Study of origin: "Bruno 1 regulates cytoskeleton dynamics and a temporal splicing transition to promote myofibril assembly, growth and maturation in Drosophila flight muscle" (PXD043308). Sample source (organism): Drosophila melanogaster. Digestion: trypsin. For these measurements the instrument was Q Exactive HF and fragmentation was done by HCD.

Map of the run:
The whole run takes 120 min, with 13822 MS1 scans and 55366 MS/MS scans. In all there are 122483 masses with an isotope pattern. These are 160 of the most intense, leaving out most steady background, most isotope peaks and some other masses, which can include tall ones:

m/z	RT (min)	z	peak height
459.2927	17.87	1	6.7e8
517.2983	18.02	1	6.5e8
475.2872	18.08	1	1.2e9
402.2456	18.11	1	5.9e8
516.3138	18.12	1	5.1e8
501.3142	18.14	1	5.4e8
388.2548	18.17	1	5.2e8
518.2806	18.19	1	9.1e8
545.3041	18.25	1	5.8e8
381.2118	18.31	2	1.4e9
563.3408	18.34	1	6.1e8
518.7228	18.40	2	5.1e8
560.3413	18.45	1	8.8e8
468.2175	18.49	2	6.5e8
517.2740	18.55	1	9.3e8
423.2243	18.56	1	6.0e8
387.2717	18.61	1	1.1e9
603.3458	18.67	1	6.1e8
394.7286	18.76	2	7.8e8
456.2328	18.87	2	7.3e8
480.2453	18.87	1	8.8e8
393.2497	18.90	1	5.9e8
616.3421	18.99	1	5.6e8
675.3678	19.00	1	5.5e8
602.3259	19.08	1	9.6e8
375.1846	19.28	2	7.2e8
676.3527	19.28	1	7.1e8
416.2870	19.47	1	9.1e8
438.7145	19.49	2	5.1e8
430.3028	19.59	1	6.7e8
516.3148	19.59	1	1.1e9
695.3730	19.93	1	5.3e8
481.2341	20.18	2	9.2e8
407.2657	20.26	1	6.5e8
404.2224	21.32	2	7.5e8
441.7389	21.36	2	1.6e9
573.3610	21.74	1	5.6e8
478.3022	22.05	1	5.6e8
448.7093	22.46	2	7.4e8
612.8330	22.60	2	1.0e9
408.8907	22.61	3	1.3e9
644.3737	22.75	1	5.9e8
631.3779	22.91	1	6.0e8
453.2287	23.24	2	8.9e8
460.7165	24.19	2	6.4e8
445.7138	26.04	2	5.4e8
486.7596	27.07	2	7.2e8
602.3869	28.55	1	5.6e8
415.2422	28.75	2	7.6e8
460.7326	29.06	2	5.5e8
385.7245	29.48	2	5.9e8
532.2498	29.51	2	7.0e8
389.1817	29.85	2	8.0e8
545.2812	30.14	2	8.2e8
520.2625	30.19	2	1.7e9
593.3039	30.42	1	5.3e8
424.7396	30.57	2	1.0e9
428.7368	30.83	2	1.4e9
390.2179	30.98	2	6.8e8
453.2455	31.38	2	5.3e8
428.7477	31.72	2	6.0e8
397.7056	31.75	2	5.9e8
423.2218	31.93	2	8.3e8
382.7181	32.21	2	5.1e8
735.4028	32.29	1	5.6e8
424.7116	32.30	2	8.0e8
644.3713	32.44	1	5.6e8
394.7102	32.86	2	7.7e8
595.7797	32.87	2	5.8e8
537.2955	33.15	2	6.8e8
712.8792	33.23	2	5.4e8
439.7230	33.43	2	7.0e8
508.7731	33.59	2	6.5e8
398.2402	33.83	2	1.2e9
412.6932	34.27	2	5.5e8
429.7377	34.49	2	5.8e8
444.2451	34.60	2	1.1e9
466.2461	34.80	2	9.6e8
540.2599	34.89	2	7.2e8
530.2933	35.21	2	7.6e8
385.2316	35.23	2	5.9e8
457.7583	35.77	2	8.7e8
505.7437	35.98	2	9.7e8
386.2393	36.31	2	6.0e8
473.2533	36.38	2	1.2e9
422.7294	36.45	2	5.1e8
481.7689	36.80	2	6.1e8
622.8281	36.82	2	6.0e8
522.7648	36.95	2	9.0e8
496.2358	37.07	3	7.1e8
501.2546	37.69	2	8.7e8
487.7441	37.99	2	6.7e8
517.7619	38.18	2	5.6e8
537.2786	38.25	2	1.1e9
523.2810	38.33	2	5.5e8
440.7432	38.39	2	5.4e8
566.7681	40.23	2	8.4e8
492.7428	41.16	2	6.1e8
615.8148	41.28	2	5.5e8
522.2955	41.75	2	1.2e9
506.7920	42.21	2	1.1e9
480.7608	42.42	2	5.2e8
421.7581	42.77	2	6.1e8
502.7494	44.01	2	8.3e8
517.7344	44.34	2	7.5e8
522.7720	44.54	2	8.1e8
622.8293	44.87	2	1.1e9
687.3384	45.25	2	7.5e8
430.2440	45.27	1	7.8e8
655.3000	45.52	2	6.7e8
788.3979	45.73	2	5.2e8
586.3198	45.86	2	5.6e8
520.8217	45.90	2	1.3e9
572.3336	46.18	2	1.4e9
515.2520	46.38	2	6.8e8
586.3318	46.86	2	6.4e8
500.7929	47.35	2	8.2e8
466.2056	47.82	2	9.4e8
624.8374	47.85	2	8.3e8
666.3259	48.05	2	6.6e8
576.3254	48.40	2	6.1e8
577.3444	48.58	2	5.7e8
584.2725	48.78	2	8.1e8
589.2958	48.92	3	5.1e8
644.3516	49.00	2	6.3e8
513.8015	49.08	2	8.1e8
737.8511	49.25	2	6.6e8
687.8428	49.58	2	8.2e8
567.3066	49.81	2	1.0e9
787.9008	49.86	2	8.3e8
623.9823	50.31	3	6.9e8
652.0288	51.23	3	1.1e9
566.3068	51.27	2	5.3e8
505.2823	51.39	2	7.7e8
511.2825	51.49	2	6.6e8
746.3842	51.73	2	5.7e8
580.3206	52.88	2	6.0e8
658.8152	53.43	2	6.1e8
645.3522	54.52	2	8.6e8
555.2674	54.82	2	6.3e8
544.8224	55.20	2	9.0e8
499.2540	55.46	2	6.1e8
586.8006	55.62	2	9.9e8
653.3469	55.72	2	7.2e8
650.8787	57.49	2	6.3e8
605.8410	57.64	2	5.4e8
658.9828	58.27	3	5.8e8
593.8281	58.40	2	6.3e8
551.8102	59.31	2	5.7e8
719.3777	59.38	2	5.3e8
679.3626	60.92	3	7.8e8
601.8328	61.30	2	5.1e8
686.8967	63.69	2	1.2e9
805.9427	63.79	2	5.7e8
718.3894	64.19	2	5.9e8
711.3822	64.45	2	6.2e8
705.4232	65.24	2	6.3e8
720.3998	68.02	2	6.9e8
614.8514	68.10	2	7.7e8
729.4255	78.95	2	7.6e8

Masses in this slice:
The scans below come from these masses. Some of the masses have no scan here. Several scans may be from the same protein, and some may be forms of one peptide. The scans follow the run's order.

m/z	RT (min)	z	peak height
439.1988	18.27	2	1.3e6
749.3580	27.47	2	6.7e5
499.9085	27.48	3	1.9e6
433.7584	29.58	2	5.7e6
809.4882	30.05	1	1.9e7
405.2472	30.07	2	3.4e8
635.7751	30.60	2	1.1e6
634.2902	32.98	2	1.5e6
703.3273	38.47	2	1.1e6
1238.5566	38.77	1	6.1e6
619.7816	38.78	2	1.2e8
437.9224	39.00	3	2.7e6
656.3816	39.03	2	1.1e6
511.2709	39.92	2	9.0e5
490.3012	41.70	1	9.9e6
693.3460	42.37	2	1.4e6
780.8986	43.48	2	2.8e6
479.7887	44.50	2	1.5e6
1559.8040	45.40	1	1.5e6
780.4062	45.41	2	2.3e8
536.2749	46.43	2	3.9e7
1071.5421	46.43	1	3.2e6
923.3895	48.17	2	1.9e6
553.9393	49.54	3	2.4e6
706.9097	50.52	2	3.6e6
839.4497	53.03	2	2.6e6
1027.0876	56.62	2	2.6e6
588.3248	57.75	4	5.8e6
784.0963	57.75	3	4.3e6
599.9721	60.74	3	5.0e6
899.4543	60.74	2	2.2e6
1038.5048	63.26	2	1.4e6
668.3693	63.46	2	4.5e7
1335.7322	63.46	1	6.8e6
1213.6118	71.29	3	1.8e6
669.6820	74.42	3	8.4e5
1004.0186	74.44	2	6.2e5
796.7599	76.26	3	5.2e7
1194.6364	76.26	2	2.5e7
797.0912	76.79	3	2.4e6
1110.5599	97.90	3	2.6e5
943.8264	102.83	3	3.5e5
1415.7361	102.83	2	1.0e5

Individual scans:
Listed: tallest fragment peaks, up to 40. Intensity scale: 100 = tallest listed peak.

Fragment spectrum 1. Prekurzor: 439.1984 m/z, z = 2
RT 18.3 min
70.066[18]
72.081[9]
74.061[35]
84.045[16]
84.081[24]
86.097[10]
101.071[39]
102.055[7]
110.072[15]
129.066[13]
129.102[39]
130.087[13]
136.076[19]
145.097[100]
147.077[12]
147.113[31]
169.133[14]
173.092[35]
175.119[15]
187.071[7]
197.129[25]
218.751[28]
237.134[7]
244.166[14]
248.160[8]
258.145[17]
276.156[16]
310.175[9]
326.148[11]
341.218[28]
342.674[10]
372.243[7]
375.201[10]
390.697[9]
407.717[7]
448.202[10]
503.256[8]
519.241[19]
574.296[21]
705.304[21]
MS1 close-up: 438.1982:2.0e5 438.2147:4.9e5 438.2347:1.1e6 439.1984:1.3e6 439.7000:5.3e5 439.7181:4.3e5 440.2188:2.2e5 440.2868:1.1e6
Annotated peaks: 145.097 a2, 129.102 y1-H2O, 74.061 a1, 173.092 b2, 147.113 y1, 84.081 Imm-K-NH3, 705.304 y7, 519.241 y5, 258.145 y2-H2O, 84.045 Imm-E-H2O, 276.156 y2, 130.087 y1-NH3, 448.202 y4, 102.055 Imm-E
Proposed peptide: TAGEAGDEK
Match probability: 0.99
Other possibilities: n/a
Source protein: Thioredoxin domain-containing protein 5 homolog (prtp, Q9VYV3)

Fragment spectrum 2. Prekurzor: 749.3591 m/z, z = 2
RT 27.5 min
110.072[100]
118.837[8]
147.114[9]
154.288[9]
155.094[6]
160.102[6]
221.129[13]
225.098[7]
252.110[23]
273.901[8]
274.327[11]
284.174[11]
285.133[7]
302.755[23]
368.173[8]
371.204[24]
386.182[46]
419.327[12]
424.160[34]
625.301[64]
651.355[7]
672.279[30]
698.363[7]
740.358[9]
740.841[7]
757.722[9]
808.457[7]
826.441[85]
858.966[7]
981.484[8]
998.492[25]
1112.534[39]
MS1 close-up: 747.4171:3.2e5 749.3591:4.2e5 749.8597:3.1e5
Annotated peaks: 110.072 Imm-H, 826.441 y8, 625.301 y12++, 386.182 b3, 1112.534 y11, 424.160 int HNGD, 672.279 b6, 998.492 y10, 371.204 y3, 252.110 int HN, 221.129 a2, 284.174 y2, 740.358 precursor-H2O++, 147.114 y1, 368.173 b3-H2O, 740.841 precursor-NH3++, 225.098 int SH, 285.133 int FH
Proposed peptide: TFHNGDPASTVSHK
Match probability: 0.99
Other possibilities: n/a
Source protein: FXNA-like protease (CG9416-PA, Q8MT48)

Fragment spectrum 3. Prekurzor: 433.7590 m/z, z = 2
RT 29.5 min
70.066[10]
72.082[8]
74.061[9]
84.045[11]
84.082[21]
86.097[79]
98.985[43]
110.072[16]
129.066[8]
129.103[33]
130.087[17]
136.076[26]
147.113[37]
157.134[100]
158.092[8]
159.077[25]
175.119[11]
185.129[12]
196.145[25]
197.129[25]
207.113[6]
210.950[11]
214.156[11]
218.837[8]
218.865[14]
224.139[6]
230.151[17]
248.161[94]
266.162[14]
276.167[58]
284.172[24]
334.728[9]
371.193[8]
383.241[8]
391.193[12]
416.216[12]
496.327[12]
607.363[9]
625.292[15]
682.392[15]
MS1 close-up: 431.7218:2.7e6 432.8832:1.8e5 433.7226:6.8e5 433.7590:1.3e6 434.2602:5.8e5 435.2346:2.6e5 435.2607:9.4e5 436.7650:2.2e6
Annotated peaks: 157.134 a2, 86.097 Imm-L/I, 147.113 y1, 129.103 y1-H2O, 284.172 y2, 84.082 Imm-K-NH3, 130.087 y1-NH3, 110.072 Imm-H, 682.392 y5, 266.162 y2-H2O, 496.327 y4, 185.129 b2, 383.241 y3, 72.082 Imm-V, 371.193 b3
Proposed peptide: AIE[Carbamidomethyl]LVHK
Match probability: 0.85
Other possibilities: [Carbamidomethyl]-AIELVHK [0.05]
Source protein: AT02348p (UQCR-C2, Q9VV75)

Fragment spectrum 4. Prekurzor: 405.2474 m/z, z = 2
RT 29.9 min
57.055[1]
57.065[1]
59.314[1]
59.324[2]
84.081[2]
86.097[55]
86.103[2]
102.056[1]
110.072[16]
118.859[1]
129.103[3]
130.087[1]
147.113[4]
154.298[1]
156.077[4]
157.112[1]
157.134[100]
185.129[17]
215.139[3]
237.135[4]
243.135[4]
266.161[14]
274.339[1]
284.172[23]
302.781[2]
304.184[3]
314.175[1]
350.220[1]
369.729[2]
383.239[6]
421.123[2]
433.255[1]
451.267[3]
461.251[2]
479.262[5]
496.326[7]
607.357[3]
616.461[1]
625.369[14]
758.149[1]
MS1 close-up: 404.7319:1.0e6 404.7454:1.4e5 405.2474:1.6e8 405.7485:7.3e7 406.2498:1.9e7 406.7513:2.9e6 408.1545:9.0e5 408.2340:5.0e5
Relative to scan 3, this peptide measures about 57.02 Da lighter. Shared peaks include scan 3's b2, y1, y2, y3 and y4. Moved by the same mass: scan 3's b3 to 314.175, y5 to 625.369.
Annotated peaks: 157.134 a2, 86.097 Imm-L/I, 284.172 y2, 185.129 b2, 110.072 Imm-H, 625.369 y5, 266.161 y2-H2O, 496.326 y4, 383.239 y3, 479.262 int ELVH, 243.135 int IE, 237.135 int VH, 147.113 y1, 304.184 y5-H2O++, 129.103 y1-H2O, 215.139 int IE-CO, 607.357 y5-H2O, 369.729 y6++, 84.081 Imm-K-NH3, 130.087 y1-NH3, 314.175 b3, 102.056 Imm-E, 350.220 int LVH
Proposed peptide: AIELVHK
Match probability: 0.99
Other possibilities: n/a
Source protein: AT02348p (UQCR-C2, Q9VV75)

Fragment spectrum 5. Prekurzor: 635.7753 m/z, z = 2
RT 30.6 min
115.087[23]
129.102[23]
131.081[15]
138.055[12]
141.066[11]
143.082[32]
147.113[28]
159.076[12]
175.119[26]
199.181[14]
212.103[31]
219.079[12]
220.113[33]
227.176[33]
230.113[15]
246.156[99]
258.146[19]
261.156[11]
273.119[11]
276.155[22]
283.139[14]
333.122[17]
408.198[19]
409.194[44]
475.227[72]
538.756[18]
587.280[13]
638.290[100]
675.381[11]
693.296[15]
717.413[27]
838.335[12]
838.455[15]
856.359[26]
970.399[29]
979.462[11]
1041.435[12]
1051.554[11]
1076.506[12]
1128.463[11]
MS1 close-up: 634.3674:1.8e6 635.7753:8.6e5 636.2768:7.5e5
Annotated peaks: 638.290 y6, 246.156 y2, 475.227 y5, 143.082 b2, 212.103 b3-H2O, 970.399 y8, 175.119 y1, 856.359 y7, 115.087 a2, 333.122 int NW[Dioxidation], 230.113 b3, 131.081 int AS-CO, 283.139 b4-H2O, 1041.435 y9, 159.076 int AS, 141.066 int AS-H2O, 1128.463 y10, 273.119 int SAN
Proposed peptide: AASANW[Dioxidation]YGGDAR
Match probability: 0.90
Other possibilities: n/a
Source protein: AT02348p (UQCR-C2, Q9VV75)

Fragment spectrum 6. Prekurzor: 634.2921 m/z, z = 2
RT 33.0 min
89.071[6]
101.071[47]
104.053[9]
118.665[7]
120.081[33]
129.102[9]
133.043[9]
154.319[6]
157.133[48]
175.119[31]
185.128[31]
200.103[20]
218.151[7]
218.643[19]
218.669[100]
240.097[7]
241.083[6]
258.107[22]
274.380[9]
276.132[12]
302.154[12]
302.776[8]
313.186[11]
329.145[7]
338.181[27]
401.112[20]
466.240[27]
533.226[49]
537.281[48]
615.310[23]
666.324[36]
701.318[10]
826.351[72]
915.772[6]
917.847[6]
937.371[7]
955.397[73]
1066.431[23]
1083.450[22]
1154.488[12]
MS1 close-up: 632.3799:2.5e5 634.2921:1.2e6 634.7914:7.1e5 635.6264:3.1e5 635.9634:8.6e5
Annotated peaks: 955.397 y7, 826.351 y6, 533.226 y8-H2O++, 157.133 a2, 537.281 y4, 101.071 Imm-Q, 666.324 y5, 175.119 y1, 185.128 b2, 466.240 y3, 338.181 y2, 1066.431 y8-NH3, 1083.450 y8, 258.107 int QE, 200.103 int AQ, 1154.488 y9, 313.186 b3, 133.043 Imm-C(cam), 329.145 int AQE, 240.097 int QE-H2O
Proposed peptide: LAQEC[Carbamidomethyl]EAQYR
Match probability: 0.99
Other possibilities: n/a
Source protein: E3 UFM1-protein ligase 1 homolog (Ufl1, Q9VI55)

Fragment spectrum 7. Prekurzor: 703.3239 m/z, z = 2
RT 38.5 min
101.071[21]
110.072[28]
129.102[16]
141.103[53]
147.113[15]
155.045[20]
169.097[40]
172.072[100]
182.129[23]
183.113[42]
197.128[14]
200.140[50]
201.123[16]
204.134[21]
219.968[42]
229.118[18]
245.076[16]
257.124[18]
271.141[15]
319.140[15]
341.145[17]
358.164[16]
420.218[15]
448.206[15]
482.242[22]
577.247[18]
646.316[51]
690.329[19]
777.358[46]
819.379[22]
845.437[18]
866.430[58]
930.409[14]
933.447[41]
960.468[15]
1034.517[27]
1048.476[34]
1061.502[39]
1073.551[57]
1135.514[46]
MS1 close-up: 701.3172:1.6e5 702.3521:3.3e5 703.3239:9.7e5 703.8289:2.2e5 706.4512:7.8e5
Annotated peaks: 172.072 b2, 1135.514 y10, 1048.476 y9, 819.379 y7, 101.071 Imm-Q, 204.134 y2, 155.045 b2-NH3, 690.329 y6, 577.247 y5, 341.145 b4-NH3, 358.164 int LED, 129.102 y1-H2O, 147.113 y1, 271.141 b3, 448.206 y4, 930.409 y8-NH3
Proposed peptide: GNVSTQELEDEGK
Match probability: 0.99
Other possibilities: n/a
Source protein: E3 UFM1-protein ligase 1 homolog (Ufl1, Q9VI55)

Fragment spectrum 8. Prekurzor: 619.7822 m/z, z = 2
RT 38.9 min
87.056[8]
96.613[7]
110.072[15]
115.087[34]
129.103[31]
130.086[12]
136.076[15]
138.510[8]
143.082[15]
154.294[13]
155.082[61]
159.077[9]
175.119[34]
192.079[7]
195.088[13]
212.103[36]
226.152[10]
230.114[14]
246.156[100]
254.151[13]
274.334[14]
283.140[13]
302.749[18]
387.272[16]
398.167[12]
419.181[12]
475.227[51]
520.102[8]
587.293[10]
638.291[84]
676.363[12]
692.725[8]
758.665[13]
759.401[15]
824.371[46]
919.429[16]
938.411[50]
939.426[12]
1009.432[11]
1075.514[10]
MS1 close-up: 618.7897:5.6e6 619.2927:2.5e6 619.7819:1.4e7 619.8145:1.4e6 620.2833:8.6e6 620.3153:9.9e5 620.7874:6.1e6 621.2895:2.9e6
Against scan 5, this peptide measures about 31.99 Da lighter. Recurring here: that scan's b2, b3, y1, y2, y5 and y6. Shifted by that mass: scan 5's y7 to 824.371, y8 to 938.411.
Annotated peaks: 246.156 y2, 638.291 y6, 475.227 y5, 938.411 y8, 824.371 y7, 212.103 b3-H2O, 175.119 y1, 115.087 a2, 136.076 Imm-Y, 143.082 b2, 230.114 b3, 283.140 b4-H2O, 398.167 b5-NH3, 159.077 int AS, 87.056 Imm-N
Proposed peptide: AASANWYGGDAR
Match probability: 0.99
Other possibilities: n/a
Source protein: AT02348p (UQCR-C2, Q9VV75)

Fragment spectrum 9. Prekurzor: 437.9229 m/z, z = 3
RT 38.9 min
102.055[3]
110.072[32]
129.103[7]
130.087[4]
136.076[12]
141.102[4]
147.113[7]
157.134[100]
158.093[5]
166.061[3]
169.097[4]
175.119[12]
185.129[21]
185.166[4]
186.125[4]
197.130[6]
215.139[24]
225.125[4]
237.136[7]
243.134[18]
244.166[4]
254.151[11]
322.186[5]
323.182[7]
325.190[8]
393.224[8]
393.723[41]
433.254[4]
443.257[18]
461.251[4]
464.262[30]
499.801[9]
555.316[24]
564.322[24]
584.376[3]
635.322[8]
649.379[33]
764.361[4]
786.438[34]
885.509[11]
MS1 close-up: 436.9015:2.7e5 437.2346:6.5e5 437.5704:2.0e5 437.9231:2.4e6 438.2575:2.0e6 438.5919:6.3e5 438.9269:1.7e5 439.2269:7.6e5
Against scan 4, the neutral mass is about 502.27 Da heavier. The peaks in common include scan 4's b2. Moved by the same mass: that scan's y1 to 649.379 (y5 here), y2 to 786.438 (y6 here), y3 to 885.509 (y7 here).
Annotated peaks: 157.134 a2, 393.723 y6++, 786.438 y6, 649.379 y5, 110.072 Imm-H, 464.262 y4, 215.139 int IE-CO, 564.322 y9++, 555.316 y9-H2O++, 185.129 b2, 243.134 int IE, 443.257 y7++, 175.119 y1, 885.509 y7, 499.801 y8++, 325.190 y5++, 393.224 y3, 323.182 int HK[Carbamidomethyl], 237.136 int VH, 322.186 y2, 158.093 y1-NH3, 225.125 int IE-H2O, 102.055 Imm-E
Proposed peptide: AIELVHK[Carbamidomethyl]AAFR
Match probability: 0.90
Other possibilities: n/a
Source protein: AT02348p (UQCR-C2, Q9VV75)

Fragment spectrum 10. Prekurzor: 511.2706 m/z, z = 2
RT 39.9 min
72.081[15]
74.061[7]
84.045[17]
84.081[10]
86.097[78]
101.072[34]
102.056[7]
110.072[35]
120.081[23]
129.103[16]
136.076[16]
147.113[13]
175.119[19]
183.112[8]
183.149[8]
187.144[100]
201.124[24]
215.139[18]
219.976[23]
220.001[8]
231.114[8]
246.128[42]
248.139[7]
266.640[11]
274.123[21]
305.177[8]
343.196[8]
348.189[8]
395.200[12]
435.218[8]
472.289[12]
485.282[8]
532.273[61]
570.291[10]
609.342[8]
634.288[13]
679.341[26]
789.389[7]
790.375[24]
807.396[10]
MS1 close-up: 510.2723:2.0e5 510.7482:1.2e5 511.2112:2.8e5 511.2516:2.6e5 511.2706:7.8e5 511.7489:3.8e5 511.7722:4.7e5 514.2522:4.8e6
Annotated peaks: 187.144 a2, 86.097 Imm-L/I, 532.273 y6, 101.072 Imm-Q, 679.341 y7, 790.375 y8-NH3, 120.081 Imm-F, 215.139 b2, 84.045 Imm-Q-NH3, 129.103 y1-H2O, 147.113 y1, 395.200 y8-H2O++, 266.640 y6++, 84.081 Imm-K-NH3, 570.291 b5-NH3, 807.396 y8, 348.189 y4, 343.196 b3, 435.218 y5, 74.061 a1, 789.389 y8-H2O
Proposed peptide: TLQFPSGGSK
Match probability: 0.99
Other possibilities: n/a
Source protein: AT02348p (UQCR-C2, Q9VV75)

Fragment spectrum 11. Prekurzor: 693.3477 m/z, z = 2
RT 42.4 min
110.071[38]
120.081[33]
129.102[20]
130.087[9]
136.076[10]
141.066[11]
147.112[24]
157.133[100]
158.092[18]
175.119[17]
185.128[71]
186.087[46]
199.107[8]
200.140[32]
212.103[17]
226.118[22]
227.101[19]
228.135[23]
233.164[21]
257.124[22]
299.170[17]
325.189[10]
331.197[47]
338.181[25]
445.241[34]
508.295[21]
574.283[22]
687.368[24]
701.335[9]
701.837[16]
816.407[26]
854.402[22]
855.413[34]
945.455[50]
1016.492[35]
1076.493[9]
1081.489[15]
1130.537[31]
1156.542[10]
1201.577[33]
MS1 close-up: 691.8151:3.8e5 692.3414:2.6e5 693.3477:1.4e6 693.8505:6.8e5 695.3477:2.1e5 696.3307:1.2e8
Annotated peaks: 157.133 a2, 185.128 b2, 945.455 y8, 331.197 y3, 186.087 int AN, 1016.492 y9, 445.241 y4, 1201.577 y11, 1130.537 y10, 816.407 y7, 687.368 y6, 147.112 y1, 257.124 int ANA, 574.283 y5, 129.102 y1-H2O, 158.092 int AN-CO, 299.170 int LAN, 212.103 int NP, 130.087 y1-NH3
Proposed peptide: ALANAEELENPSK
Match probability: 0.99
Other possibilities: n/a
Source protein: FXNA-like protease (CG9416-PA, Q8MT48)

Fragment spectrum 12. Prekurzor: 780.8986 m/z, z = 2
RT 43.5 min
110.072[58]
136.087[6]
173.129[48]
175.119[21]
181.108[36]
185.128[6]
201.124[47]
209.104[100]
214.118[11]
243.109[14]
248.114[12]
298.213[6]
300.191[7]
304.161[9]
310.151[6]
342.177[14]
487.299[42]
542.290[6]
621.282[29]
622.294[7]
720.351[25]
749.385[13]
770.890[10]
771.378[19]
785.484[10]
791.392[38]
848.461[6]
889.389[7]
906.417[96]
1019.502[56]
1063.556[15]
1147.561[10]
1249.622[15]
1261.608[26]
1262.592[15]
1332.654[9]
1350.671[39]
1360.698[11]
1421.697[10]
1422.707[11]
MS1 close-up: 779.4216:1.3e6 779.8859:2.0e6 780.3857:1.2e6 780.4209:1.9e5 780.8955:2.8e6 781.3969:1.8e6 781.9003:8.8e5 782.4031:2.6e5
Annotated peaks: 906.417 y8, 1019.502 y9, 173.129 a2, 201.124 b2, 791.392 y7, 621.282 y5, 1261.608 y11, 720.351 y6, 175.119 y1, 342.177 int VNQ, 243.109 int NQ, 214.118 int VN, 1147.561 y10, 304.161 y2, 622.294 y11-H2O++, 300.191 b3, 889.389 y8-NH3, 542.290 b5
Proposed peptide: TVVNQLN[Deamidated]AVSTEER
Match probability: 0.99
Other possibilities: n/a
Source protein: AT02348p (UQCR-C2, Q9VV75)

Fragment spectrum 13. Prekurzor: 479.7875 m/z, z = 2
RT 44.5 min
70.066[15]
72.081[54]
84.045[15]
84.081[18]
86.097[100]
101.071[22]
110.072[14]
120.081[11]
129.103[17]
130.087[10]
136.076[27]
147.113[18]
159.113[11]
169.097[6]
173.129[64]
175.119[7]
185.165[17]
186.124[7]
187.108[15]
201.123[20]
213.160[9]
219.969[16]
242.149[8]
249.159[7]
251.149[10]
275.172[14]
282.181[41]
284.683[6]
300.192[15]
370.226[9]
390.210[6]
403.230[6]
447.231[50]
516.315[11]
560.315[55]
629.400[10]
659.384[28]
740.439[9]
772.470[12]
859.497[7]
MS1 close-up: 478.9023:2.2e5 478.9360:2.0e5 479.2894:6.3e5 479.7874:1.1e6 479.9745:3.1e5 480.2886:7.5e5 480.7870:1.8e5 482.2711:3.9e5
Annotated peaks: 86.097 Imm-L/I, 173.129 int SL-CO, 560.315 y6, 72.081 Imm-V, 447.231 y5, 282.181 b3-H2O, 659.384 y7, 201.123 int SL, 185.165 int LV-CO, 300.192 b3, 187.108 b2, 772.470 y8, 159.113 a2, 213.160 int LV, 242.149 int LGA, 859.497 y9, 175.119 y1, 390.210 y4, 169.097 b2-H2O
Proposed peptide: VSLVLGAGSR
Match probability: 0.99
Other possibilities: n/a
Source protein: AT02348p (UQCR-C2, Q9VV75)

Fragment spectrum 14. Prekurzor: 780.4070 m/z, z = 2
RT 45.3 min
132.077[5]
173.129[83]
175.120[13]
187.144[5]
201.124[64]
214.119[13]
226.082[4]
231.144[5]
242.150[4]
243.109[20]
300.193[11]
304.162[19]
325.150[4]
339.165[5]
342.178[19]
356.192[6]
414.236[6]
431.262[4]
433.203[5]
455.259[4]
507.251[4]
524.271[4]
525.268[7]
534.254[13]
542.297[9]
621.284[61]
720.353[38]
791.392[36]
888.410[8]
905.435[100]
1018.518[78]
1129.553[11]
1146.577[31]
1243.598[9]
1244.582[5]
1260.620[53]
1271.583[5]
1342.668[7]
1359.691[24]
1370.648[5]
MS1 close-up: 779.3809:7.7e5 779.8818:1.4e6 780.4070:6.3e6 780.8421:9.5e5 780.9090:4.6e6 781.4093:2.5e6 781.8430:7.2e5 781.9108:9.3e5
Compared with scan 12, the neutral mass is about 0.98 Da lighter. Recurring here: that scan's b2, b3, b5, y1, y2, y5, y6 and y7. Moved by the same mass: that scan's y8 to 905.435, y9 to 1018.518, y10 to 1146.577, y11 to 1260.620.
Annotated peaks: 905.435 y8, 173.129 a2, 1018.518 y9, 201.124 b2, 621.284 y5, 1260.620 y11, 720.353 y6, 791.392 y7, 1146.577 y10, 1359.691 y12, 243.109 int NQ, 304.162 y2, 342.178 int VNQ, 175.120 y1, 214.119 int VN, 534.254 y4, 300.193 b3, 1129.553 y10-NH3, 542.297 b5, 1243.598 y11-NH3, 888.410 y8-NH3, 525.268 b5-NH3, 1342.668 y12-NH3, 414.236 b4, 356.192 int NQL, 433.203 y3, 242.150 int QL, 455.259 int VNQL
Proposed peptide: TVVNQLNAVSTEER
Match probability: 0.99
Other possibilities: n/a
Source protein: AT02348p (UQCR-C2, Q9VV75)

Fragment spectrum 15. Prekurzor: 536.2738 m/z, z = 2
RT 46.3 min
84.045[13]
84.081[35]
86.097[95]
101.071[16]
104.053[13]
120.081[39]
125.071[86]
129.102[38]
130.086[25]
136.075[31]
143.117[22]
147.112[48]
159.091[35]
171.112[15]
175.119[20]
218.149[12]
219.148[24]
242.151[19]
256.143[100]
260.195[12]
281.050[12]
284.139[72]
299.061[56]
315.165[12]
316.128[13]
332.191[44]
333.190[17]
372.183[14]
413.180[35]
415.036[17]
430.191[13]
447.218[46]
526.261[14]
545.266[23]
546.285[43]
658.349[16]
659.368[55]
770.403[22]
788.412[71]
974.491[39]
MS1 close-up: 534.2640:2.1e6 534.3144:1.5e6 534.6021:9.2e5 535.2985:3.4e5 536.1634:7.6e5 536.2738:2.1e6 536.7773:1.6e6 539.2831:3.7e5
Annotated peaks: 256.143 a2, 86.097 Imm-L/I, 284.139 b2, 788.412 y7, 659.368 y6, 147.112 y1, 447.218 y4, 332.191 y3, 546.285 y5, 974.491 y8, 129.102 y1-H2O, 159.091 Imm-W, 413.180 b3, 84.081 Imm-K-NH3, 130.086 y1-NH3, 770.403 y7-H2O, 526.261 b4, 316.128 int WE, 84.045 Imm-E-H2O, 430.191 y4-NH3, 315.165 y3-NH3, 218.149 y2
Proposed peptide: PWELVDNAK
Match probability: 0.99
Other possibilities: n/a
Source protein: AT02348p (UQCR-C2, Q9VV75)

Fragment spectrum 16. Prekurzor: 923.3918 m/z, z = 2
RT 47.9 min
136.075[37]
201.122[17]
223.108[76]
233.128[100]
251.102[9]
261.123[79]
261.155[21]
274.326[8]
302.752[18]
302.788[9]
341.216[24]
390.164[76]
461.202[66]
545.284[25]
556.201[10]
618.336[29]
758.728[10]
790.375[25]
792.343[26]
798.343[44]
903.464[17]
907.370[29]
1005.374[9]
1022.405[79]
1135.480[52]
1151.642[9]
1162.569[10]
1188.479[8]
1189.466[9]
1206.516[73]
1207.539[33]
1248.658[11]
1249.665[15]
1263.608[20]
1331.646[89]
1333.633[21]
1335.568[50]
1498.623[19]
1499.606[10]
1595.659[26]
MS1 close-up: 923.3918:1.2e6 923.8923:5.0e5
Annotated peaks: 233.128 int YP-CO, 1022.405 y8, 261.123 int YP, 390.164 int PYE, 223.108 a2, 1206.516 y10, 461.202 int PYEA, 1135.480 y9, 1335.568 y11, 798.343 y13++, 136.075 Imm-Y, 907.370 y7, 792.343 y6, 545.284 y4, 261.155 y2, 1498.623 y12, 251.102 b2, 1005.374 y8-NH3
Proposed peptide: SYPYEAIDDSC[Carbamidomethyl]HFNK
Match probability: 0.99
Other possibilities: n/a
Source protein: Cathepsin L1 (CtsL1, Q95029)

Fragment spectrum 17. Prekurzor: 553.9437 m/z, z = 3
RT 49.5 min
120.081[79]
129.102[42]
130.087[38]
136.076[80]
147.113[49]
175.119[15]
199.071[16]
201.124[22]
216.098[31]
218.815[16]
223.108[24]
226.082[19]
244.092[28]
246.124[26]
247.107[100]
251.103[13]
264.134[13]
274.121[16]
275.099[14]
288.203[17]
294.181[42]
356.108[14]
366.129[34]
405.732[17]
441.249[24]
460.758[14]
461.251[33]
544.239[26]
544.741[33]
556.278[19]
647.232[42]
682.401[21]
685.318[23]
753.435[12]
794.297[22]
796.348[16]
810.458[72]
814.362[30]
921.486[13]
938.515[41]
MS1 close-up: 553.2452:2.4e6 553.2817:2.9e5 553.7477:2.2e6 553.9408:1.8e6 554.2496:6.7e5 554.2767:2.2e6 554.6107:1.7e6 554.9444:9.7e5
Annotated peaks: 136.076 Imm-Y, 810.458 y7, 938.515 y8, 366.129 int SYD, 461.251 y8-NH3++, 216.098 a2, 244.092 b2, 682.401 y5, 226.082 b2-H2O, 288.203 y2, 405.732 y7++, 175.119 y1, 460.758 y8-H2O++, 921.486 y8-NH3, 753.435 y6
Proposed peptide: NESYDIQGASH[Carbamidomethyl]LLR
Match probability: 0.70
Other possibilities: n/a
Source protein: AT02348p (UQCR-C2, Q9VV75), if the peptide is right

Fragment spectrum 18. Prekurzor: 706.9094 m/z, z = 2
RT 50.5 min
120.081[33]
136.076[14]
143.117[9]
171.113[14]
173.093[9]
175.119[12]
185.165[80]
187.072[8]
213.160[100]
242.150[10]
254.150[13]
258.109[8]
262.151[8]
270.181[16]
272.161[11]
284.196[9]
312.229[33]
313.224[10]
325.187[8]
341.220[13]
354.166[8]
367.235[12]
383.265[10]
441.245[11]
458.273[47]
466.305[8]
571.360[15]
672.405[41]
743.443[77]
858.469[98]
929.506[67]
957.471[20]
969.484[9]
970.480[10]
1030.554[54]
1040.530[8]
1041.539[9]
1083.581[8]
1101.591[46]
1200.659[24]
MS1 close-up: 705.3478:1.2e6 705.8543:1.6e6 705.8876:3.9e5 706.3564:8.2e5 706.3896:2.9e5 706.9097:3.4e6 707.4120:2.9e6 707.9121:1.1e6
Annotated peaks: 213.160 b2, 858.469 y8, 185.165 a2, 743.443 y7, 929.506 y9, 1030.554 y10, 458.273 y4, 1101.591 y11, 672.405 y6, 312.229 b3, 1200.659 y12, 270.181 int VVA, 571.360 y5, 171.113 int VA, 254.150 int VAT-H2O, 175.119 y1, 272.161 int VAT, 441.245 y4-NH3, 383.265 b4, 143.117 int VA-CO, 173.093 int AT, 258.109 int ADA, 262.151 y2, 187.072 int AD, 466.305 b5-H2O, 1083.581 y11-H2O
Proposed peptide: LVVATADATLPVSR
Match probability: 0.99
Other possibilities: n/a
Source protein: AT02348p (UQCR-C2, Q9VV75)

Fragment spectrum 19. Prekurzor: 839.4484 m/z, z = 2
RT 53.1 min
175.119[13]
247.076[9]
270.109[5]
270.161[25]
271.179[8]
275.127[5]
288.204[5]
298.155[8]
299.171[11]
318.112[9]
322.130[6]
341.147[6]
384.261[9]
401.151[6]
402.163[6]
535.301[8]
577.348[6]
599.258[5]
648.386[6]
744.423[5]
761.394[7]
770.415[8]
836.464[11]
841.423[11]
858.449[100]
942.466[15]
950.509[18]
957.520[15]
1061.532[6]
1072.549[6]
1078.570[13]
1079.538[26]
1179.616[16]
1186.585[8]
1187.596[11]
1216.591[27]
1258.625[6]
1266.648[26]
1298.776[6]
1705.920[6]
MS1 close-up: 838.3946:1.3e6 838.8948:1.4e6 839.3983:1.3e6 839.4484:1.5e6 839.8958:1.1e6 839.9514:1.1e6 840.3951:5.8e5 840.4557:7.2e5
Annotated peaks: 1266.648 y12, 950.509 y9, 1179.616 y11, 1078.570 y10, 175.119 y1, 836.464 y8, 299.171 b4, 271.179 a4, 1061.532 y10-NH3, 577.348 y5, 648.386 y6
Proposed peptide: LAGGLSTQNSTAFAIAR
Match probability: 0.98
Other possibilities: n/a
Source protein: AT02348p (UQCR-C2, Q9VV75)
Probable co-eluting peptide: MDATANDVPPEFNVR/2 at m/z 838.39, with 247.076 b2, 318.112 b3, 535.301 y4, 761.394 y6, 858.449 y7, 957.520 y8, 1072.549 y9, 1186.585 y10

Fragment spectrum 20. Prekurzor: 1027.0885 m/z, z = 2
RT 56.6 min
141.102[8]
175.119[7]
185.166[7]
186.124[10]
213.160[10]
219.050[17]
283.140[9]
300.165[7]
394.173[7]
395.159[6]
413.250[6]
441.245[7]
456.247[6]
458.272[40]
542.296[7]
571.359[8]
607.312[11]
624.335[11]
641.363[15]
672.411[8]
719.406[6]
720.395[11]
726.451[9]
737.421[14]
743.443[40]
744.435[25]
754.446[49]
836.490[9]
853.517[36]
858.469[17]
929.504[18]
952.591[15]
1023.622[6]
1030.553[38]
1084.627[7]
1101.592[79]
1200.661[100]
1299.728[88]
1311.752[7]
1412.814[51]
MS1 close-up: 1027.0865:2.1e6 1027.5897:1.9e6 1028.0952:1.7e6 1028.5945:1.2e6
Against scan 18, this peptide measures about 640.36 Da heavier. Shared peaks include scan 18's y5, y6, y7, y8, y9, y10, y11 and y12. Moved by the same mass: that scan's b2 to 853.517 (b7 here), b3 to 952.591 (b8 here), b4 to 1023.622 (b9 here).
Annotated peaks: 1200.661 y12, 1299.728 y13, 1101.592 y11, 1412.814 y14, 754.446 b6, 458.272 y4, 743.443 y7, 1030.553 y10, 853.517 b7, 929.504 y9, 858.469 y8, 952.591 b8, 641.363 b5, 737.421 b6-NH3, 624.335 b5-NH3, 213.160 b2, 836.490 b7-NH3, 726.451 a6, 571.359 y5, 672.411 y6, 300.165 int NK[Carbamidomethyl], 175.119 y1, 441.245 y4-NH3, 185.166 a2, 542.296 y11-H2O++, 456.247 b4, 1023.622 b9, 413.250 int NK[Carbamidomethyl]L
Proposed peptide: VLENK[Carbamidomethyl]LVVATADATLPVSR
Match probability: 0.75
Other possibilities: n/a
Source protein: AT02348p (UQCR-C2, Q9VV75), if the peptide is right

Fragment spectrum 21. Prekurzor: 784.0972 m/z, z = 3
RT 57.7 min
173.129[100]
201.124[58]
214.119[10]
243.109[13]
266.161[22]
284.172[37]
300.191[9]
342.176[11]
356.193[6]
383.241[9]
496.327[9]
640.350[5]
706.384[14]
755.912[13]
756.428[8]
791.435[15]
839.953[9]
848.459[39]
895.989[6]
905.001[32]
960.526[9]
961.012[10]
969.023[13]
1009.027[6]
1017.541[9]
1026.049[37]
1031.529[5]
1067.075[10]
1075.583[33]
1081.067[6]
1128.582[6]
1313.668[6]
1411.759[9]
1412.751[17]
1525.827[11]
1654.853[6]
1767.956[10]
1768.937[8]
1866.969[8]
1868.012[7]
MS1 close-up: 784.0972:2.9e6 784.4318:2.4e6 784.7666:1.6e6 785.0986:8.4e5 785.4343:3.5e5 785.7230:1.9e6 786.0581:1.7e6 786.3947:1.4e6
Compared with scan 14, the neutral mass is about 790.47 Da heavier. The peaks in common include scan 14's b2 and b3. Moved by the same mass: that scan's y5 to 1411.759 (y12 here).
Annotated peaks: 173.129 a2, 201.124 b2, 848.459 y15++, 1026.049 y18++, 284.172 y2, 1075.583 y19++, 905.001 y16++, 266.161 y2-H2O, 791.435 y14++, 706.384 y12++, 755.912 y13++, 969.023 y17++, 243.109 int NQ, 342.176 int VNQ, 1067.075 y19-NH3++, 214.119 int VN, 960.526 y17-NH3++, 1411.759 y12, 839.953 y15-NH3++, 300.191 b3, 1017.541 y18-NH3++, 383.241 y3, 496.327 y4, 356.193 int NQL, 895.989 y16-H2O++
Proposed peptide: TVVNQLNAVSTEERAIELVHK
Match probability: 0.99
Other possibilities: n/a
Source protein: AT02348p (UQCR-C2, Q9VV75)

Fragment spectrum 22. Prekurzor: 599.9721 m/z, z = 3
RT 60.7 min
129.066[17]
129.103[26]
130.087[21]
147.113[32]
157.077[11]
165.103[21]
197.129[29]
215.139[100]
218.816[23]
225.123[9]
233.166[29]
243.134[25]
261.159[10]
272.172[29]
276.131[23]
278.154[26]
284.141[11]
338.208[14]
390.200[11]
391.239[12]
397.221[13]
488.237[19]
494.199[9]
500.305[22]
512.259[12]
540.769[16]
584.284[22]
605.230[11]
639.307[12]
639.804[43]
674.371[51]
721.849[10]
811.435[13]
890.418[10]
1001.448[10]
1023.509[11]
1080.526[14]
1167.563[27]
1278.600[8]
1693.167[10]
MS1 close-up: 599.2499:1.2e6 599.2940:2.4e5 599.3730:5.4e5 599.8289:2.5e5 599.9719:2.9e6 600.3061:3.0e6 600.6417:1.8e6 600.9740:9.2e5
Annotated peaks: 215.139 a2, 674.371 y5, 639.804 y11-NH3++, 147.113 y1, 233.166 int LF-CO, 1167.563 y10, 129.103 y1-H2O, 278.154 y2, 243.134 b2, 584.284 y10++, 130.087 y1-NH3, 540.769 y9++, 1080.526 y9, 338.208 b3-H2O, 811.435 y6, 397.221 int PWL, 391.239 y3, 639.307 y11-H2O++, 512.259 y8++, 1023.509 y8, 284.141 int PW, 721.849 y12++, 261.159 int LF, 225.123 b2-H2O, 1278.600 y11-NH3
Proposed peptide: EILFQSGPDHPWLMK
Match probability: 0.99
Other possibilities: n/a
Source protein: FXNA-like protease (CG9416-PA, Q8MT48)

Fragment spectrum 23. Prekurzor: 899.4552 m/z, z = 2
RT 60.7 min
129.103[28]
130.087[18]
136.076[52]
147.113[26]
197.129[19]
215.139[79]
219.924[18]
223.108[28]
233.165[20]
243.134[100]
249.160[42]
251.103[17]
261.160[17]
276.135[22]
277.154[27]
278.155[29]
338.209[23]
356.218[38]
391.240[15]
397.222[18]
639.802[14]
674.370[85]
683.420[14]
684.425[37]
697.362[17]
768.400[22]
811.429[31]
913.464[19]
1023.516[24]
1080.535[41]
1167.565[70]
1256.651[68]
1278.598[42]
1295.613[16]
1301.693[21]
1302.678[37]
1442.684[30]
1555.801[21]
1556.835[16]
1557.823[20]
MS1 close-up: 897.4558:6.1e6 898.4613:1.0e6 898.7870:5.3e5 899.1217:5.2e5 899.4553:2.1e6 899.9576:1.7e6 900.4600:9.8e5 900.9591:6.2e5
Same neutral mass as scan 22, at another charge and at about the same time. Shared peaks include that scan's y1, y2, y3, y5, y6, y8, y9 and y10.
Annotated peaks: 243.134 b2, 674.370 y5, 215.139 a2, 1167.565 y10, 1278.598 y11-NH3, 1080.535 y9, 356.218 b3, 811.429 y6, 1442.684 y12, 278.155 y2, 129.103 y1-H2O, 147.113 y1, 1023.516 y8, 338.209 b3-H2O, 276.135 int FQ, 1555.801 y13, 233.165 int LF-CO, 130.087 y1-NH3, 397.222 int PWL, 261.160 int LF, 1295.613 y11, 391.240 y3, 639.802 y11-NH3++
Proposed peptide: EILFQSGPDHPWLMK
Match probability: 0.99
Other possibilities: n/a
Source protein: FXNA-like protease (CG9416-PA, Q8MT48)

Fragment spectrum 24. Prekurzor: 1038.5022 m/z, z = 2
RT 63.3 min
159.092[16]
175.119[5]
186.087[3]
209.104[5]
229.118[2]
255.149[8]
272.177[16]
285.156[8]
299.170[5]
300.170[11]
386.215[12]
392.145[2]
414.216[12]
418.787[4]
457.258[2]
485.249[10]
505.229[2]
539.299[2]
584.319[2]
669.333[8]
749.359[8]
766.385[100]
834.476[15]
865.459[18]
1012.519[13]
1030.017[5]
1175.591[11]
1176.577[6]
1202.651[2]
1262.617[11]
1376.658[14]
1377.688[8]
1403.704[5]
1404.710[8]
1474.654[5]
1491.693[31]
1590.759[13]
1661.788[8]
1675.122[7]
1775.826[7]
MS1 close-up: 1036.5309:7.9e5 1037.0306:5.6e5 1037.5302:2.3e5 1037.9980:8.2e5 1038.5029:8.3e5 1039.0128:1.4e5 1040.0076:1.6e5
Annotated peaks: 766.385 y7, 1491.693 y13, 865.459 y8, 159.092 Imm-W, 272.177 a2, 1376.658 y12, 1012.519 y9, 1590.759 y14, 386.215 y3, 414.216 b3, 1175.591 y10, 300.170 b2, 1262.617 y11, 485.249 b4, 669.333 y6, 285.156 int NAV, 749.359 y7-NH3, 1661.788 y15, 1775.826 y16, 175.119 y1, 299.170 int LNA, 1474.654 y13-NH3, 186.087 int NA, 584.319 b5, 457.258 a4
Proposed peptide: WLNAVDNSYFVPGPEPNR via the M+1 peak
Match probability: 0.99
Other possibilities: n/a
Source protein: FXNA-like protease (CG9416-PA, Q8MT48)

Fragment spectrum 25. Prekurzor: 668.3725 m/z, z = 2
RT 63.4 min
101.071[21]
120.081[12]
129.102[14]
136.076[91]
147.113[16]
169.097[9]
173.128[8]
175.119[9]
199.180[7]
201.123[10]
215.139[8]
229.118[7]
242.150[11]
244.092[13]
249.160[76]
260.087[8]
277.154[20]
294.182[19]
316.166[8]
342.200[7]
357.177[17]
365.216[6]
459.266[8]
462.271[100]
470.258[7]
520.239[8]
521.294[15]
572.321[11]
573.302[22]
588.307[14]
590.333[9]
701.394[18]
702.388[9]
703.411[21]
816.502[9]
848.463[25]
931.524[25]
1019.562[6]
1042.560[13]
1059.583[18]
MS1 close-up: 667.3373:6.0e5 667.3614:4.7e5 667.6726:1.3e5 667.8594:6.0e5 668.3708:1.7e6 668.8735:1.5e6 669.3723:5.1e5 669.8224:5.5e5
Annotated peaks: 462.271 y4, 136.076 Imm-Y, 249.160 a2, 931.524 y8, 573.302 y5-NH3, 703.411 y6, 101.071 Imm-Q, 277.154 b2, 294.182 y2, 1059.583 y9, 357.177 int LQD, 147.113 y1, 521.294 y9-H2O++, 129.102 y1-H2O, 1042.560 b9, 244.092 int QD, 120.081 Imm-F, 242.150 int LQ, 201.123 int DL-CO, 169.097 int PA, 816.502 y7, 590.333 y5, 316.166 int PAF, 520.239 b4, 229.118 int DL, 470.258 int LQDL, 342.200 int DLL, 365.216 y3
Proposed peptide: YLQDLLQPAFK
Match probability: 0.99
Other possibilities: n/a
Source protein: AT02348p (UQCR-C2, Q9VV75)

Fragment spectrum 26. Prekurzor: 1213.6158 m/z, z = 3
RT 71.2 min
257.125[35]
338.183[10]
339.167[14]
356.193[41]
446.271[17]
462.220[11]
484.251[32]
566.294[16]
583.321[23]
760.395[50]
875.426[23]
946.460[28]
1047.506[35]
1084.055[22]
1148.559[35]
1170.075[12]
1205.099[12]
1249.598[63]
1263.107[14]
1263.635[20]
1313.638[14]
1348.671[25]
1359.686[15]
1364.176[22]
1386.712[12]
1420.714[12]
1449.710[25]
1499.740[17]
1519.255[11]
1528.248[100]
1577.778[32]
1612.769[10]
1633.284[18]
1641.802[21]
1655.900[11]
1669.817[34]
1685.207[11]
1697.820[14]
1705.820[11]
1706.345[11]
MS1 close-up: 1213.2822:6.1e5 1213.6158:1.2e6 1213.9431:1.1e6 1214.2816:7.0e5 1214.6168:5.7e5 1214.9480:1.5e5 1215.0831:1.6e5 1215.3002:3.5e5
Annotated peaks: 1528.248 y29++, 1249.598 y12, 760.395 y7, 356.193 b3, 257.125 int QQ, 1047.506 y10, 1148.559 y11, 1669.817 y16, 1577.778 y30++, 484.251 b4, 946.460 y9, 1449.710 y14, 1348.671 y13, 875.426 y8, 583.321 b5, 1084.055 y20++, 1364.176 y25++, 1641.802 y31++, 1633.284 y31-NH3++, 1499.740 y28++, 446.271 y4, 566.294 b5-NH3, 1263.107 y23++, 1313.638 y24++, 339.167 b3-NH3, 1170.075 y22++, 1420.714 y26++, 1705.820 y32++, 1519.255 y29-H2O++, 338.183 b3-H2O, 1612.769 y15
Proposed peptide: NIQQVGGTLTTWGDRELVGYTVTTTADNAETGLR via the M+1 peak
Match probability: 0.99
Other possibilities: n/a
Source protein: AT02348p (UQCR-C2, Q9VV75)

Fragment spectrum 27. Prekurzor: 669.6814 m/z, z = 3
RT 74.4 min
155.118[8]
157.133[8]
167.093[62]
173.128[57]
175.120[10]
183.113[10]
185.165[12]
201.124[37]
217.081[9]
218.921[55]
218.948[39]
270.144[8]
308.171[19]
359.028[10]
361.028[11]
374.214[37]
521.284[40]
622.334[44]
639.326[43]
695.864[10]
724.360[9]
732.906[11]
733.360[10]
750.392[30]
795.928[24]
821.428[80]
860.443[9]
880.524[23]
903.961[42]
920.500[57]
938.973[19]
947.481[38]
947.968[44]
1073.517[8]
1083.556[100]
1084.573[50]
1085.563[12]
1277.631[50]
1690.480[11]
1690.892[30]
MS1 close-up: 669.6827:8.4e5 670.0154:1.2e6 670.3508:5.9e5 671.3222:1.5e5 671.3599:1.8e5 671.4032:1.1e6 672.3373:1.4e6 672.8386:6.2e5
Annotated peaks: 1083.556 y10, 821.428 y8, 920.500 y9, 173.128 a2, 1277.631 y11, 622.334 y6, 639.326 y11++, 903.961 y16++, 521.284 y5, 947.481 y17++, 374.214 y4, 201.124 b2, 750.392 y7, 795.928 y14++, 308.171 int LH[Carbamidomethyl], 938.973 y17-NH3++, 183.113 b2-H2O, 175.120 y1, 695.864 y12++, 733.360 y7-NH3, 860.443 y15++, 217.081 int SE, 270.144 b3-H2O
Proposed peptide: LSSESLLH[Carbamidomethyl]YVAQTFAAGR
Match probability: 0.90
Other possibilities: n/a
Source protein: AT02348p (UQCR-C2, Q9VV75)

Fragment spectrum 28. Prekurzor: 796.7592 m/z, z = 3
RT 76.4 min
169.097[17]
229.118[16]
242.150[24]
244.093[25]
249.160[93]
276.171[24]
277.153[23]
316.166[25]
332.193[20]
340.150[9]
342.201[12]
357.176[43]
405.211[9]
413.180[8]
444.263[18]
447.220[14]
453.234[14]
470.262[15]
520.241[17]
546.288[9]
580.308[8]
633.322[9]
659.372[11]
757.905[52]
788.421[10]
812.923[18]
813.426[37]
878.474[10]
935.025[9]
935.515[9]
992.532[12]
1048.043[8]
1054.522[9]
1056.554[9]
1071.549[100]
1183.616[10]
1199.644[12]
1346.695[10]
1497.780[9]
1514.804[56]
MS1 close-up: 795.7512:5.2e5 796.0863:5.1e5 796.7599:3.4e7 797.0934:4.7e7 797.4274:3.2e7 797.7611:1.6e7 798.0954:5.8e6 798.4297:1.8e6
Relative to scan 25, the neutral mass is about 1052.53 Da heavier. Recurring here: that scan's b2 and b4. Shifted by that mass: scan 25's y1 to 1199.644 (y10 here), y4 to 1514.804 (y13 here).
Annotated peaks: 1071.549 y9, 249.160 a2, 1514.804 y13, 757.905 y13++, 357.176 int LQD, 813.426 y14-NH3++, 316.166 int PAF, 244.093 int QD, 242.150 int LQ, 276.171 int FK, 277.153 b2, 332.193 y3, 812.923 y14-H2O++, 444.263 int PAFK, 169.097 int PA, 520.241 b4, 229.118 int DL, 470.262 int LQDL, 447.220 y4, 992.532 y17++, 1199.644 y10, 342.201 int DLL, 659.372 y6, 788.421 y7, 878.474 y15++, 1056.554 y18++, 935.025 y16++, 1497.780 y13-NH3, 1054.522 y9-NH3, 546.288 y5, 633.322 b5, 405.211 b3, 413.180 int PWE, 1048.043 y18-NH3++
Proposed peptide: YLQDLLQPAFKPWELVDNAK
Match probability: 0.99
Other possibilities: n/a
Source protein: AT02348p (UQCR-C2, Q9VV75)

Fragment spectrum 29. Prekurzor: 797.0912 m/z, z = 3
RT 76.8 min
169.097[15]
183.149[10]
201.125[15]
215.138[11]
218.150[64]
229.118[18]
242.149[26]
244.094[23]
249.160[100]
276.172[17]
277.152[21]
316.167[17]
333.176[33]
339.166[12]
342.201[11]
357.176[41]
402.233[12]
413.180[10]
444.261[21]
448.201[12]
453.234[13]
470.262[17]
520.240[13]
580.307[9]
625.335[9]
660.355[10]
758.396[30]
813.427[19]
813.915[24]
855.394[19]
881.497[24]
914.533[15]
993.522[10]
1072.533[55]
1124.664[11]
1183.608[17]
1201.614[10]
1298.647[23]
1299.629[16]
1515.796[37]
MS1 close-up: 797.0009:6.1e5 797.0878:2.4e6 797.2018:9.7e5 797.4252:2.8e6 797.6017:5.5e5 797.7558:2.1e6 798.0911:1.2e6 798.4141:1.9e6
Relative to scan 28, the neutral mass is about 1.00 Da heavier. The peaks in common include that scan's b2 and b4. Moved by the same mass, divided by the ion's charge: that scan's y6 to 660.355, y9 to 1072.533, y13 to 1515.796, y13++ to 758.396.
Annotated peaks: 249.160 a2, 218.150 y2, 1072.533 y9, 357.176 int LQD, 1515.796 y13, 333.176 y3, 758.396 y13++, 242.149 int LQ, 813.915 y14-NH3++, 244.094 int QD, 444.261 int PAFK, 277.152 b2, 813.427 y14-H2O++, 229.118 int DL, 276.172 int FK, 470.262 int LQDL, 1183.608 y10-NH3, 316.167 int PAF, 169.097 int PA, 201.125 y2-NH3, 520.240 b4, 448.201 y4, 342.201 int DLL, 413.180 int PWE, 660.355 y6, 625.335 int PWELV
Proposed peptide: YLQDLLQPAFKPWELVDN[Deamidated]AK
Match probability: 0.90
Other possibilities: n/a
Source protein: AT02348p (UQCR-C2, Q9VV75)

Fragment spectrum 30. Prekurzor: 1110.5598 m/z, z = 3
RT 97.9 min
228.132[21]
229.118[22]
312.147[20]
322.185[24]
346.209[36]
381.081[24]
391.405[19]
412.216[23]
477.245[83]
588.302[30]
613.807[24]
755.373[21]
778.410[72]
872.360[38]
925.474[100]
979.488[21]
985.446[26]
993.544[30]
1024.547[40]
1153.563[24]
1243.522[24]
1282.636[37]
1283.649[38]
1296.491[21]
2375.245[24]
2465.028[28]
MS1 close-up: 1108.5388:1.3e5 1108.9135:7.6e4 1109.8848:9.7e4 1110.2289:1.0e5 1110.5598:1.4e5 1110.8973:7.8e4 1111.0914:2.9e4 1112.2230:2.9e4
Annotated peaks: 925.474 y8, 477.245 y4, 778.410 y7, 1024.547 y9, 1283.649 y11 iso1, 1282.636 y11, 346.209 y3, 412.216 int LPSN, 229.118 int LD, 228.132 int NL
Proposed peptide: QYLDLTTILPSNLSEEDIEEVFSTIMAQK via the M+2 peak
Match probability: 0.55
Other possibilities: n/a
Source protein: E3 UFM1-protein ligase 1 homolog (Ufl1, Q9VI55), if the peptide is right

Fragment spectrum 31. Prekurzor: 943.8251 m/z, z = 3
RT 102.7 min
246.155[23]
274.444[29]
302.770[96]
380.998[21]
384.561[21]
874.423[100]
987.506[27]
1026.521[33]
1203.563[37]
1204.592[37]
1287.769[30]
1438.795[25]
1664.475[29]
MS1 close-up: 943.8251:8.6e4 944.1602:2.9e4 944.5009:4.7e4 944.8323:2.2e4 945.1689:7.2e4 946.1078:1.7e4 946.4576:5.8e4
Annotated peaks: 874.423 y8, 1026.521 b11, 987.506 y9, 246.155 y2
Proposed peptide: VVGSAANEQVAVQFLLSEIGDIIDDAR
Match probability: 0.60
Other possibilities: n/a
Source protein: FXNA-like protease (CG9416-PA, Q8MT48), if the peptide is right

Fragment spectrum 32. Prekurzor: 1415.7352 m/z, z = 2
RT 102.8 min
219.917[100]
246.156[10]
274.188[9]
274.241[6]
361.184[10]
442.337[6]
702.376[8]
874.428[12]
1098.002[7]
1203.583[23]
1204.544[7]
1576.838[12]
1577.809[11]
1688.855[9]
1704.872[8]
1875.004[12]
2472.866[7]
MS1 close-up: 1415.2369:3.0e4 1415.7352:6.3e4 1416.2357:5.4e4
Annotated peaks: 1203.583 y11, 874.428 y8, 1875.004 y17, 1576.838 y14, 361.184 y3, 246.156 y2, 702.376 y6, 1704.872 y15
Proposed peptide: VVGSAANEQVAVQFLLSEIGDIIDDAR via the M+1 peak
Match probability: 0.80
Other possibilities: VVGSAAN[Deamidated]EQVAVQFLLSEIGDIIDDAR [0.10]
Source protein: FXNA-like protease (CG9416-PA, Q8MT48)

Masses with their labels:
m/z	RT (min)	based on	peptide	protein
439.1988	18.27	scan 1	TAGEAGDEK	prtp
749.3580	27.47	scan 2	TFHNGDPASTVSHK	FXNA-like protease (Q8MT48)
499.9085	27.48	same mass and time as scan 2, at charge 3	TFHNGDPASTVSHK	FXNA-like protease (Q8MT48)
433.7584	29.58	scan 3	AIE[Carbamidomethyl]LVHK (site uncertain)	UQCR-C2
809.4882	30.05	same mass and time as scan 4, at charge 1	AIELVHK	UQCR-C2
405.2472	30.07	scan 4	AIELVHK	UQCR-C2
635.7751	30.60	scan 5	AASANW[Dioxidation]YGGDAR	UQCR-C2
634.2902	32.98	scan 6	LAQEC[Carbamidomethyl]EAQYR	Ufl1
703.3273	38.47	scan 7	GNVSTQELEDEGK	Ufl1
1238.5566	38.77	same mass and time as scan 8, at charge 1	AASANWYGGDAR	UQCR-C2
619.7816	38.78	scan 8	AASANWYGGDAR	UQCR-C2
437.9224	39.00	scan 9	AIELVHK[Carbamidomethyl]AAFR	UQCR-C2
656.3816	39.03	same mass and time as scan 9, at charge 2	AIELVHK[Carbamidomethyl]AAFR	UQCR-C2
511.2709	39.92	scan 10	TLQFPSGGSK	UQCR-C2
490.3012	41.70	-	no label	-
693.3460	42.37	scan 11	ALANAEELENPSK	FXNA-like protease (Q8MT48)
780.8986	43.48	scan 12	TVVNQLN[Deamidated]AVSTEER	UQCR-C2
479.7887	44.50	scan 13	VSLVLGAGSR	UQCR-C2
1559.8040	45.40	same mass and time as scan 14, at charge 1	TVVNQLNAVSTEER	UQCR-C2
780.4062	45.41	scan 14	TVVNQLNAVSTEER	UQCR-C2
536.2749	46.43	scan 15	PWELVDNAK	UQCR-C2
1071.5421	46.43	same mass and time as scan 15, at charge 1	PWELVDNAK	UQCR-C2
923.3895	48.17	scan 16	SYPYEAIDDSC[Carbamidomethyl]HFNK	CtsL1
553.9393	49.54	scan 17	NESYDIQGASH[Carbamidomethyl]LLR (uncertain)	UQCR-C2, if the peptide is right
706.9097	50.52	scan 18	LVVATADATLPVSR	UQCR-C2
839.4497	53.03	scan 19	LAGGLSTQNSTAFAIAR	UQCR-C2
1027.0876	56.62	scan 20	VLENK[Carbamidomethyl]LVVATADATLPVSR (uncertain)	UQCR-C2, if the peptide is right
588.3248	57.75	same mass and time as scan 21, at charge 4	TVVNQLNAVSTEERAIELVHK	UQCR-C2
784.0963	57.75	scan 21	TVVNQLNAVSTEERAIELVHK	UQCR-C2
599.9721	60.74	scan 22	EILFQSGPDHPWLMK	FXNA-like protease (Q8MT48)
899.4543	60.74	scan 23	EILFQSGPDHPWLMK	FXNA-like protease (Q8MT48)
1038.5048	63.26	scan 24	WLNAVDNSYFVPGPEPNR via the M+1 peak	FXNA-like protease (Q8MT48)
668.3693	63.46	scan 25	YLQDLLQPAFK	UQCR-C2
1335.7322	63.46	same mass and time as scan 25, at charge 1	YLQDLLQPAFK	UQCR-C2
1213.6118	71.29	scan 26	NIQQVGGTLTTWGDRELVGYTVTTTADNAETGLR via the M+1 peak	UQCR-C2
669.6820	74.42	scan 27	LSSESLLH[Carbamidomethyl]YVAQTFAAGR	UQCR-C2
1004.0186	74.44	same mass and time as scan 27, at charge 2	LSSESLLH[Carbamidomethyl]YVAQTFAAGR	UQCR-C2
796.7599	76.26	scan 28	YLQDLLQPAFKPWELVDNAK	UQCR-C2
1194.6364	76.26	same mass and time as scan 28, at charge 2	YLQDLLQPAFKPWELVDNAK	UQCR-C2
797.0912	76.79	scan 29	YLQDLLQPAFKPWELVDN[Deamidated]AK	UQCR-C2
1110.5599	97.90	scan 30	QYLDLTTILPSNLSEEDIEEVFSTIMAQK via the M+2 peak (uncertain)	Ufl1, if the peptide is right
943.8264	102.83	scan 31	VVGSAANEQVAVQFLLSEIGDIIDDAR (uncertain)	FXNA-like protease (Q8MT48), if the peptide is right
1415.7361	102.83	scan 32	VVGSAANEQVAVQFLLSEIGDIIDDAR via the M+1 peak (uncertain)	FXNA-like protease (Q8MT48)

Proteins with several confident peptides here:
- Scans 2, 11, 22, 23, 24 and 32: 5 peptides of FXNA-like protease (CG9416-PA, Q8MT48). These scans cover residues 79-105, 238-252, 333-345, 646-659 and 708-725 of its 861 residues. Scan 31 may belong here too.
- Scans 3, 4, 5, 8, 9, 10, 12, 13, 14, 15, 18, 19, 21, 25, 26, 27, 28 and 29: 14 peptides of AT02348p (UQCR-C2, Q9VV75). These scans cover residues 41-64, 79-174, 191-208 and 227-248 of its 440 residues. Scans 17 and 20 may belong here too.
- Scans 6 and 7: 2 peptides of E3 UFM1-protein ligase 1 homolog (Ufl1, Q9VI55). These scans cover residues 403-415 and 616-625 of its 782 residues. Scan 30 may belong here too.